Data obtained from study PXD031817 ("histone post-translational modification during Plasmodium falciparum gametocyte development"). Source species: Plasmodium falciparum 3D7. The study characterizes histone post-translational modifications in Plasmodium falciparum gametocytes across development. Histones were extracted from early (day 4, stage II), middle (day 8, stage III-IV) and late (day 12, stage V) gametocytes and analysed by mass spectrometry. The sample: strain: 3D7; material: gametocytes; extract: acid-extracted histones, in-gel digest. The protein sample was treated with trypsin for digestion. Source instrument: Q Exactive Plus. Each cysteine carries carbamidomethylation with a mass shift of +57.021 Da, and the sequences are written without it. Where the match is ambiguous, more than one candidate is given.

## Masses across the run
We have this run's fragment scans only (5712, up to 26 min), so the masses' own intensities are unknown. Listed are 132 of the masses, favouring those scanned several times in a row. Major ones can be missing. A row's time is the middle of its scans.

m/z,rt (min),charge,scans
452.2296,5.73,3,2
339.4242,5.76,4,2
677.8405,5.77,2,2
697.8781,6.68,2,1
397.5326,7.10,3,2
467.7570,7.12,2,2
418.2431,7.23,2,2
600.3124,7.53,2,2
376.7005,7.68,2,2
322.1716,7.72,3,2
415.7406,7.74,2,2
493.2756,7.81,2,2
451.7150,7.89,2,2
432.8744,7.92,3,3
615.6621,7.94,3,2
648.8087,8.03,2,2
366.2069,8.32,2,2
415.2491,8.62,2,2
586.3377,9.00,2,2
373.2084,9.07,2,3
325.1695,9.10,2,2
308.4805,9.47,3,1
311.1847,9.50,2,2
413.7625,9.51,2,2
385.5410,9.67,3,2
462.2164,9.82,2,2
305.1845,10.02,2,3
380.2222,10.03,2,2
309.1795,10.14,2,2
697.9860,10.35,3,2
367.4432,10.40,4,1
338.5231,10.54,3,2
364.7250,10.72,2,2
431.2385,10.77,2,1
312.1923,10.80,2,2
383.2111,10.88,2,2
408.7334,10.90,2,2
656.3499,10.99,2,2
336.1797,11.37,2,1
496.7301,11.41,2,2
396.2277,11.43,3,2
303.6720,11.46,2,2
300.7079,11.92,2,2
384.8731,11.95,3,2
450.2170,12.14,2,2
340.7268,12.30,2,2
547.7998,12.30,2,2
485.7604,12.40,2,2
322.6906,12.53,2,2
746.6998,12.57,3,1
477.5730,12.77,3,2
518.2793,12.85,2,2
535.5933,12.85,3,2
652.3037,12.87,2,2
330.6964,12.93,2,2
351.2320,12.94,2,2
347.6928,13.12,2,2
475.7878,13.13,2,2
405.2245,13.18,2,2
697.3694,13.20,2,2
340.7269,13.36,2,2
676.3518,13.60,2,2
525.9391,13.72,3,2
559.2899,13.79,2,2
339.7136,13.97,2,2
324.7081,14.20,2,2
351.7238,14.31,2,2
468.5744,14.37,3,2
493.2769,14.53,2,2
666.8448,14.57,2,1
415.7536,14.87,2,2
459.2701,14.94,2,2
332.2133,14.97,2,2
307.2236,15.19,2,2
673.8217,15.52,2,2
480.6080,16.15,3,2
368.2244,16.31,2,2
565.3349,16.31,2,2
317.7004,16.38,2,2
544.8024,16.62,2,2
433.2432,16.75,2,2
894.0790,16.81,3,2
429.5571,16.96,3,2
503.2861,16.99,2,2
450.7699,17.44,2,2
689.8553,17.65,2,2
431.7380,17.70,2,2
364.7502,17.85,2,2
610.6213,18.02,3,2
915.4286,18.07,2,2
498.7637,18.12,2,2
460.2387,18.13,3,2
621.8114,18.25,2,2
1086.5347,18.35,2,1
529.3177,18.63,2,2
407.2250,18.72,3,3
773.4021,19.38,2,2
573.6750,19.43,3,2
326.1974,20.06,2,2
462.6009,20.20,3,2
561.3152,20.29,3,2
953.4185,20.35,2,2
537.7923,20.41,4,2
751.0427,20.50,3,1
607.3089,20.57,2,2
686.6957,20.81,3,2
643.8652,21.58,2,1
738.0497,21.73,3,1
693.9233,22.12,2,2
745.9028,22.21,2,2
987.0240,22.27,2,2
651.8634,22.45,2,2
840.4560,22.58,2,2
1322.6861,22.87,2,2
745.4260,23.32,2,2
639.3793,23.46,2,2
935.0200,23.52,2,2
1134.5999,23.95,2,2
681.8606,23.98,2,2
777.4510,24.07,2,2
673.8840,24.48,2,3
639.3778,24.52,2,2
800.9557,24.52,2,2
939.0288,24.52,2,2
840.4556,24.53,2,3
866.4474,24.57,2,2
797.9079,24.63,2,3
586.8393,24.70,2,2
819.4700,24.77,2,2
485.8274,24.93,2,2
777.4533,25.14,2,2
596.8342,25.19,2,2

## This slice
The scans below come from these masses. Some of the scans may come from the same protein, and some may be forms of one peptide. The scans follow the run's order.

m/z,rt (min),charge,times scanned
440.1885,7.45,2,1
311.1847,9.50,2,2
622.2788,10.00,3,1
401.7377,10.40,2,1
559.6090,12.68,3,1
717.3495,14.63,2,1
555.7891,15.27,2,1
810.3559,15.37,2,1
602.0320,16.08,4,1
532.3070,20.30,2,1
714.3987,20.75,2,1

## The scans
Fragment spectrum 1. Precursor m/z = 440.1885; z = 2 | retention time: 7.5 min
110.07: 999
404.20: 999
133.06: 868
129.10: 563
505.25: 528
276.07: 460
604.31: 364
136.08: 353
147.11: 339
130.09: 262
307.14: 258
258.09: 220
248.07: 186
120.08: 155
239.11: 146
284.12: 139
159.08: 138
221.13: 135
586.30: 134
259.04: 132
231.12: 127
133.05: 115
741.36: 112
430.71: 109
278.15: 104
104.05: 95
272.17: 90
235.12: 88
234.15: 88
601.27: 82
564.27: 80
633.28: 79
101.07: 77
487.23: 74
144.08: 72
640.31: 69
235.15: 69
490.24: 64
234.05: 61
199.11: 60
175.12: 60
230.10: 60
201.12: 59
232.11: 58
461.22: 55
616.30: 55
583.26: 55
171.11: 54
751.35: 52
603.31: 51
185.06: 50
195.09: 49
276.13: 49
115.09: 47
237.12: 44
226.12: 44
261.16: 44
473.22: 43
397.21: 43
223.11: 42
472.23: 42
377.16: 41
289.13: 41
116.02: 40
Interpreted peaks:
mz,ion
147.11,y1
307.14,y2
404.20,y3
505.25,y4
604.31,y5
276.07,b2
129.10,y1-H2O
130.09,y1-NH3
289.13,y2-H2O
487.23,y4-H2O
586.30,y5-H2O
248.07,a2
Proposed sequence: DCVTPCK (99%)

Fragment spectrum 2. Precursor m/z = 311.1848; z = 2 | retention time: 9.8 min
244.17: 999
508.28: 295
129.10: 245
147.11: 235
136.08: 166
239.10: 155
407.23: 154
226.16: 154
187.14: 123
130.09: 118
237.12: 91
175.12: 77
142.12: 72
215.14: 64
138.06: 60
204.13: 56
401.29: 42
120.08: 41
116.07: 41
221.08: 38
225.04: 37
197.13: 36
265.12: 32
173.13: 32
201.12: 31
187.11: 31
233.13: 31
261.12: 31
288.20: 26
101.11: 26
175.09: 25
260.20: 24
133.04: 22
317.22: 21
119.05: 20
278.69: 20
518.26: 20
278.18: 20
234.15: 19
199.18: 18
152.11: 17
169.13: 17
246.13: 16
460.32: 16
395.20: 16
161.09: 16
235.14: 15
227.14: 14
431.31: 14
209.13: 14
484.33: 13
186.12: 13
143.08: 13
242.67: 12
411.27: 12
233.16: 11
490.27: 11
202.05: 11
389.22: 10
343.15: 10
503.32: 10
Interpreted peaks: nothing assigned
Proposed sequence: no confident match

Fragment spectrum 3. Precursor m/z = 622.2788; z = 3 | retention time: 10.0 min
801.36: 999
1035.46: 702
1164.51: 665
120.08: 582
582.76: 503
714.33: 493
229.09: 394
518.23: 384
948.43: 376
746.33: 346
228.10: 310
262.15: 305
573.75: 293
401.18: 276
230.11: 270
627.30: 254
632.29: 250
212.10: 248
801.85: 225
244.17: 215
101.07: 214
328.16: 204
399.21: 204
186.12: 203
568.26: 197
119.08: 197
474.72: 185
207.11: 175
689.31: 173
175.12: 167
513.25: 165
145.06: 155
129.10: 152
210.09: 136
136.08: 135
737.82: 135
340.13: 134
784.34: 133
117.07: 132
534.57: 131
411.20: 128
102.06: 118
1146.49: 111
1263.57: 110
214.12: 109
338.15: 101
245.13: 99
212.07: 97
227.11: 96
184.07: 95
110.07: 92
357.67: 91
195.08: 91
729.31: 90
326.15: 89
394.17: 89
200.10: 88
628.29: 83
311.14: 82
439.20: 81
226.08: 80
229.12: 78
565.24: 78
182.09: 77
Interpreted peaks:
mz,ion
175.12,y1
262.15,y2
399.21,y3
513.25,y4
627.30,y5
714.33,y6
357.67,y6 2+
801.36,y7
401.18,y7 2+
948.43,y8
474.72,y8 2+
1035.46,y9
518.23,y9 2+
1164.51,y10
582.76,y10 2+
1263.57,y11
632.29,y11 2+
689.31,y12 2+
746.33,y13 2+
145.06,b2
245.13,y2-NH3
784.34,y7-NH3
1146.49,y10-H2O
573.75,y10-H2O 2+
737.82,y13-NH3 2+
801.85,y14-NH3 2+
228.10,b3-H2O
117.07,a2
186.12,internal-NV-CO
212.10,internal-TQ-H2O
214.12,internal-NV
229.09,internal-NN
229.12,internal-VE
230.11,internal-TQ
328.16,internal-NNV
101.07,Imm-Q
102.06,Imm-E
110.07,Imm-H
120.08,Imm-F
Proposed sequence: GSTQNNVESFSSNNHSR (99%)

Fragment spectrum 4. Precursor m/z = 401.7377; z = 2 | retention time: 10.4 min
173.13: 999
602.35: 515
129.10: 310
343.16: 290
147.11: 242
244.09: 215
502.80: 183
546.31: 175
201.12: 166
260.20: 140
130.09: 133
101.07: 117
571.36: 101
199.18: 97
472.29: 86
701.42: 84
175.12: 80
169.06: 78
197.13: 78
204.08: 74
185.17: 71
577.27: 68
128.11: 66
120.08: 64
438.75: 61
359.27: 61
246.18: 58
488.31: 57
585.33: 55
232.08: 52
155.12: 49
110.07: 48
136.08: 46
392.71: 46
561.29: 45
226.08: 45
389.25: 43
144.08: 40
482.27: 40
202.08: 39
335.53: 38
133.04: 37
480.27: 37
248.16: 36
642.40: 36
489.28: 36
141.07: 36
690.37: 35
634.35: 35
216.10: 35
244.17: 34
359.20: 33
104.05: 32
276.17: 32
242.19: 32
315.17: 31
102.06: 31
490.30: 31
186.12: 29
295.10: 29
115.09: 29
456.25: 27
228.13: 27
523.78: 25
Interpreted peaks:
mz,ion
147.11,y1
260.20,y2
359.27,y3
488.31,y4
602.35,y5
701.42,y6
201.12,b2
315.17,b3
129.10,y1-H2O
130.09,y1-NH3
242.19,y2-H2O
585.33,y5-NH3
173.13,a2
216.10,internal-NE-CO
226.08,internal-NE-H2O
244.09,internal-NE
343.16,internal-VNE
456.25,internal-NEVI
102.06,Imm-E
Proposed sequence: TVNEVIK (99%)
Likely co-fragmented peptide: CAVISPR (2+), giving y1 175.12, b2 232.08, y3 359.20, y4 472.29, y5 571.36, y6 642.40

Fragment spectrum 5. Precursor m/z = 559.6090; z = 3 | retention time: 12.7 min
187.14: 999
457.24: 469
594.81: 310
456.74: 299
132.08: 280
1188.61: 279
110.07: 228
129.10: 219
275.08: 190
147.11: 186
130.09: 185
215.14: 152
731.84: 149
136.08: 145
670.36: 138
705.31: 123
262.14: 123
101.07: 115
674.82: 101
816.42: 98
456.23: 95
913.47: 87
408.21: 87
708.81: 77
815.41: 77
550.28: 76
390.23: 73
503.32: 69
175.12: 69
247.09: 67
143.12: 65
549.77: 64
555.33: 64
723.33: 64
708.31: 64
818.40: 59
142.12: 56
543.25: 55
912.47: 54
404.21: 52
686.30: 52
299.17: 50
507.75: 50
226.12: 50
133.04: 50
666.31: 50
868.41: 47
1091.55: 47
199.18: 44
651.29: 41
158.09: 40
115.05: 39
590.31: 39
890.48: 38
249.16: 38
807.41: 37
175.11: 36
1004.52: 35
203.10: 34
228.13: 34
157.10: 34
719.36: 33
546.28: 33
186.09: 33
Interpreted peaks:
mz,ion
147.11,y1
262.14,y2
390.23,y3
503.32,y4
890.48,y7
1004.52,y8
1091.55,y9
546.28,y9 2+
1188.61,y10
594.81,y10 2+
674.82,y11 2+
731.84,y12 2+
215.14,b2
129.10,y1-H2O
130.09,y1-NH3
666.31,y11-NH3 2+
723.33,y12-NH3 2+
187.14,a2
228.13,internal-IN
247.09,internal-NC-CO
275.08,internal-NC
686.30,internal-PSNCNI
133.04,Imm-C(cam)
Proposed sequence: TINCPSNCNIIKDK (99%)

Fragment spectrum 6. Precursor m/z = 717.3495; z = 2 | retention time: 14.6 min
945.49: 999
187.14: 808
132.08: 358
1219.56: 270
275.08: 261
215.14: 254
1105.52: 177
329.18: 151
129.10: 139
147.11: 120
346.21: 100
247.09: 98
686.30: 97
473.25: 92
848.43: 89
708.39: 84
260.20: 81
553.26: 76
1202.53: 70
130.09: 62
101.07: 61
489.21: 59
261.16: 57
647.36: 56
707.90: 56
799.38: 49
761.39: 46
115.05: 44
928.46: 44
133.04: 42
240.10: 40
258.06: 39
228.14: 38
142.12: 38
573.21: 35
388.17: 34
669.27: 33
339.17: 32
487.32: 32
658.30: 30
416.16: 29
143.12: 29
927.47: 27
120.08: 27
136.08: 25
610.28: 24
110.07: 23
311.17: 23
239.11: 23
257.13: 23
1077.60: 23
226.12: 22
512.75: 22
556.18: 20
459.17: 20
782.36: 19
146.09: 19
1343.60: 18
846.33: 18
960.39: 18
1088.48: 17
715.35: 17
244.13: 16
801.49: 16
Relative to scan 5, the neutral mass is about 243.12 Da lighter. The peaks in common include that scan's b2 and y1. Moved by the same mass: scan 5's y4 to 260.20 (y2 here), y7 to 647.36 (y5 here), y8 to 761.39 (y6 here), y9 to 848.43 (y7 here), y10 to 945.49 (y8 here).
Interpreted peaks:
mz,ion
147.11,y1
260.20,y2
487.32,y4
647.36,y5
761.39,y6
848.43,y7
945.49,y8
473.25,y8 2+
1105.52,y9
553.26,y9 2+
1219.56,y10
610.28,y10 2+
215.14,b2
329.18,b3
489.21,b4
129.10,y1-H2O
130.09,y1-NH3
927.47,y8-H2O
928.46,y8-NH3
1088.48,y9-NH3
1202.53,y10-NH3
311.17,b3-H2O
187.14,a2
228.14,internal-IN
247.09,internal-NC-CO
275.08,internal-NC
388.17,internal-INC
459.17,internal-NCPS
573.21,internal-PSNCN
686.30,internal-PSNCNI
133.04,Imm-C(cam)
Proposed sequence: TINCPSNCNIIK (99%)

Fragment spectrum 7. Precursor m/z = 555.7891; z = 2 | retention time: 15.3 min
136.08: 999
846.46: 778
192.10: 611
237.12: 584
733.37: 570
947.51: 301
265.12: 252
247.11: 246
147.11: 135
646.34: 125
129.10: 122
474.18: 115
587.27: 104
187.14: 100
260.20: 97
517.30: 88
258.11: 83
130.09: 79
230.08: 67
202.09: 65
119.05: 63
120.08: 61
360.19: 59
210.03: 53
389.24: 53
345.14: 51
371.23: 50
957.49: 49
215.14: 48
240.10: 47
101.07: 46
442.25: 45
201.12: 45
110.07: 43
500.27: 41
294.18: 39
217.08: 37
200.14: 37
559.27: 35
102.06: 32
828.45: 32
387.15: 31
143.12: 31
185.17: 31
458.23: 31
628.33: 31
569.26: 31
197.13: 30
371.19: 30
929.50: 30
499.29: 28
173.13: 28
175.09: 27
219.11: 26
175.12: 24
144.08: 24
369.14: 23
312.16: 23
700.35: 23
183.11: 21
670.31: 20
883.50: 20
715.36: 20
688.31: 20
Interpreted peaks:
mz,ion
147.11,y1
260.20,y2
389.24,y3
517.30,y4
646.34,y5
733.37,y6
846.46,y7
947.51,y8
265.12,b2
129.10,y1-H2O
130.09,y1-NH3
371.23,y3-H2O
499.29,y4-H2O
500.27,y4-NH3
628.33,y5-H2O
715.36,y6-H2O
828.45,y7-H2O
929.50,y8-H2O
247.11,b2-H2O
360.19,b3-H2O
237.12,a2
173.13,internal-LS-CO
183.11,internal-LS-H2O
187.14,internal-TL-CO
197.13,internal-TL-H2O
201.12,internal-LS
215.14,internal-TL
217.08,internal-SE
240.10,internal-EQ-H2O
258.11,internal-EQ
345.14,internal-SEQ
369.14,internal-EQE-H2O
387.15,internal-EQE
458.23,internal-LSEQ
474.18,internal-SEQE
101.07,Imm-Q
102.06,Imm-E
136.08,Imm-Y
Proposed sequence: YTLSEQEIK (99%)

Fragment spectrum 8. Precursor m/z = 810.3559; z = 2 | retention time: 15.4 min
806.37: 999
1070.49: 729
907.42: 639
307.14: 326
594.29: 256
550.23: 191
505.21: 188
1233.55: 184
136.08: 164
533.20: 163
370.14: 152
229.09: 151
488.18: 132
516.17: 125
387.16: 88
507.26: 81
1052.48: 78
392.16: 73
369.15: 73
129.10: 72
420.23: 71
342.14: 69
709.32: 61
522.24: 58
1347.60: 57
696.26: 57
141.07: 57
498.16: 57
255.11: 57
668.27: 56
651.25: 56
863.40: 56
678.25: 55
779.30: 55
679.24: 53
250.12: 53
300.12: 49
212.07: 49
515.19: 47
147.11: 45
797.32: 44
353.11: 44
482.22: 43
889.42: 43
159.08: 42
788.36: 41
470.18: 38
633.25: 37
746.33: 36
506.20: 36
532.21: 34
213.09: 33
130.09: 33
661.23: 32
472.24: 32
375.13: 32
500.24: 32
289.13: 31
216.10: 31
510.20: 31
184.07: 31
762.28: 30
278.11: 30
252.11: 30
Interpreted peaks:
mz,ion
147.11,y1
307.14,y2
420.23,y3
507.26,y4
594.29,y5
709.32,y6
806.37,y7
907.42,y8
1070.49,y9
1233.55,y10
1347.60,y11
159.08,b2
387.16,b4
550.23,b5
129.10,y1-H2O
130.09,y1-NH3
289.13,y2-H2O
788.36,y7-H2O
889.42,y8-H2O
1052.48,y9-H2O
141.07,b2-H2O
255.11,b3-H2O
370.14,b4-NH3
532.21,b5-H2O
533.20,b5-NH3
696.26,b6-NH3
797.32,b7-NH3
522.24,a5
213.09,internal-PD
216.10,internal-TN
229.09,internal-NN
250.12,internal-NY-CO
278.11,internal-NY
300.12,internal-PDS
392.16,internal-NNY
500.24,internal-PDSSI
136.08,Imm-Y
Proposed sequence: GTNNYYTPDSSICK (99%)

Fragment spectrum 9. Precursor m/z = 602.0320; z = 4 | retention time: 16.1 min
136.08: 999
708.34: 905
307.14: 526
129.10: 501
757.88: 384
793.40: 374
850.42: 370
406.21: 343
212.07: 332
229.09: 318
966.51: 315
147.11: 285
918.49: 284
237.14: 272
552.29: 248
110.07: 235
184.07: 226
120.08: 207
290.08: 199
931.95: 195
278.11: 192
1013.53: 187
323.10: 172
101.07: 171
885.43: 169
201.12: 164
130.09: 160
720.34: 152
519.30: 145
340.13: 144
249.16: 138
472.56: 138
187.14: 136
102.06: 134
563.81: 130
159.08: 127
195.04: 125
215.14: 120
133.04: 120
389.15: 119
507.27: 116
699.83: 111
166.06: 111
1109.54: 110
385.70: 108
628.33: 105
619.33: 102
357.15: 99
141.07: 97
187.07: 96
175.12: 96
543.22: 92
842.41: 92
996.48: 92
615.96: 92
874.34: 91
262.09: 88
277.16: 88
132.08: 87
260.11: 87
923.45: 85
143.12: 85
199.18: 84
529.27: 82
Interpreted peaks:
mz,ion
147.11,y1
307.14,y2
406.21,y3
519.30,y4
385.70,y6 2+
885.43,y7
1013.53,y8
507.27,y8 2+
563.81,y9 2+
628.33,y10 2+
708.34,y11 2+
472.56,y11 3+
757.88,y12 2+
793.40,y13 2+
529.27,y13 3+
850.42,y14 2+
931.95,y15 2+
996.48,y16 2+
229.09,b2
357.15,b3
543.22,b5
129.10,y1-H2O
130.09,y1-NH3
619.33,y10-H2O 2+
699.83,y11-NH3 2+
923.45,y15-NH3 2+
212.07,b2-NH3
340.13,b3-NH3
874.34,b8-NH3
159.08,internal-GE-CO
187.07,internal-GE
260.11,internal-VC
262.09,internal-CE-CO
278.11,internal-YN
290.08,internal-CE
389.15,internal-VCE
101.07,Imm-Q
102.06,Imm-E
110.07,Imm-H
133.04,Imm-C(cam)
136.08,Imm-Y
Proposed sequence: NNQGEYNAVCEIKDNHIVCK (99%)

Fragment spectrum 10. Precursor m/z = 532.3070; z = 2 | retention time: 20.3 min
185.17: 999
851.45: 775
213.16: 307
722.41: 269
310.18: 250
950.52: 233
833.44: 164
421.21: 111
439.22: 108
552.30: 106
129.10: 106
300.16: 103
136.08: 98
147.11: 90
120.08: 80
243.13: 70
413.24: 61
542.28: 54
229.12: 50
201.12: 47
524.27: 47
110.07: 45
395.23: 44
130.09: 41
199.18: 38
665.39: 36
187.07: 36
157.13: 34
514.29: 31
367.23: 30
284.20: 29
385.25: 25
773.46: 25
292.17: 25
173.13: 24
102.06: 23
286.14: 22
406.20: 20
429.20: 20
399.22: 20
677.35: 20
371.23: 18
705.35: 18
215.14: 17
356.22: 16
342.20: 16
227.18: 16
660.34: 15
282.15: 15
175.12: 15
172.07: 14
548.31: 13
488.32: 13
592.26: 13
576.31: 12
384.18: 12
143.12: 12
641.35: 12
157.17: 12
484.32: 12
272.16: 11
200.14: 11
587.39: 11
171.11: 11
Interpreted peaks:
mz,ion
147.11,y1
310.18,y2
439.22,y3
552.30,y4
665.39,y5
722.41,y6
851.45,y7
950.52,y8
213.16,b2
342.20,b3
399.22,b4
129.10,y1-H2O
130.09,y1-NH3
292.17,y2-H2O
421.21,y3-H2O
833.44,y7-H2O
185.17,a2
371.23,a4
143.12,internal-GL-CO
171.11,internal-GL
187.07,internal-EG
199.18,internal-LL-CO
201.12,internal-VE-CO
215.14,internal-LE-CO
227.18,internal-LL
229.12,internal-VE
243.13,internal-LE
282.15,internal-EGL-H2O
284.20,internal-GLL
286.14,internal-VEG
300.16,internal-EGL
356.22,internal-LLE
406.20,internal-LEY
413.24,internal-EGLL
102.06,Imm-E
136.08,Imm-Y
Proposed sequence: IVEGLLEYK (99%)

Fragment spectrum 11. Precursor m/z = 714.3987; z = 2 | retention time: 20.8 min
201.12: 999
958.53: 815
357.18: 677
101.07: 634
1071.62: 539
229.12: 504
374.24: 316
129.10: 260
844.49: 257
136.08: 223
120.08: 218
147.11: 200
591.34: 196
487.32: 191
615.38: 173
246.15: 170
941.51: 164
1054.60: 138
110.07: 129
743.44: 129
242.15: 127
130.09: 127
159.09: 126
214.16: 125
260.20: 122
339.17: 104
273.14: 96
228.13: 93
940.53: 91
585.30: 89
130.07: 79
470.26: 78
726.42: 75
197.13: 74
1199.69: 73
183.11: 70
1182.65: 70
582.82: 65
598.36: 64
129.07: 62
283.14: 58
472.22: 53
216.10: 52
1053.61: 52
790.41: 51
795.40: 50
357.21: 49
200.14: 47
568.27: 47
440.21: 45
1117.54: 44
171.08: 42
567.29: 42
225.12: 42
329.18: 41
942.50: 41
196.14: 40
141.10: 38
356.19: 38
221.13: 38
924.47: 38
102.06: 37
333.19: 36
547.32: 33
Interpreted peaks:
mz,ion
147.11,y1
260.20,y2
374.24,y3
487.32,y4
615.38,y5
743.44,y6
844.49,y7
958.53,y8
1071.62,y9
1199.69,y10
229.12,b2
357.18,b3
470.26,b4
129.10,y1-H2O
130.09,y1-NH3
357.21,y3-NH3
598.36,y5-NH3
726.42,y6-NH3
940.53,y8-H2O
941.51,y8-NH3
1053.61,y9-H2O
1054.60,y9-NH3
1182.65,y10-NH3
591.34,y10-H2O 2+
339.17,b3-H2O
795.40,b7-H2O
201.12,a2
329.18,a3
200.14,internal-IN-CO
214.16,internal-LQ-CO
216.10,internal-NT
228.13,internal-IN
242.15,internal-LQ
356.19,internal-QIN
472.22,internal-NTQQ
101.07,Imm-Q
Proposed sequence: DLQINTQQINLK (99%)

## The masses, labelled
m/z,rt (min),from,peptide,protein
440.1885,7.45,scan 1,DCVTPCK,LCCL/lectin adhesive-like protein 1 (Q8IM24)
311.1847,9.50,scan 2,unassigned,-
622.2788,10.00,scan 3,GSTQNNVESFSSNNHSR,LCCL/lectin adhesive-like protein 1 (Q8IM24)
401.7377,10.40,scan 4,TVNEVIK,2-oxoisovalerate dehydrogenase subunit alpha (Q8IEJ6)
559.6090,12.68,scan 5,TINCPSNCNIIKDK,LCCL/lectin adhesive-like protein 1 (Q8IM24)
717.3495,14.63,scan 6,TINCPSNCNIIK,LCCL/lectin adhesive-like protein 1 (Q8IM24)
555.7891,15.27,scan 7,YTLSEQEIK,LCCL/lectin adhesive-like protein 1 (Q8IM24)
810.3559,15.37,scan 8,GTNNYYTPDSSICK,LCCL/lectin adhesive-like protein 1 (Q8IM24)
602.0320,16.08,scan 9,NNQGEYNAVCEIKDNHIVCK,"26S proteasome regulatory subunit RPN12, putative (O77345)"
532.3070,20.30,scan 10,IVEGLLEYK,LCCL/lectin adhesive-like protein 1 (Q8IM24)
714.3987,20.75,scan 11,DLQINTQQINLK,LCCL/lectin adhesive-like protein 1 (Q8IM24)

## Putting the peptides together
- Scans 1, 3, 5, 6, 7, 8, 10 and 11: 8 peptides of LCCL/lectin adhesive-like protein 1 (PF3D7_1407000, Q8IM24). These scans cover residues 982-990, 1035-1041, 1049-1060, 1095-1108, 1131-1139, 1190-1203 and 1246-1262 of its 1272 residues.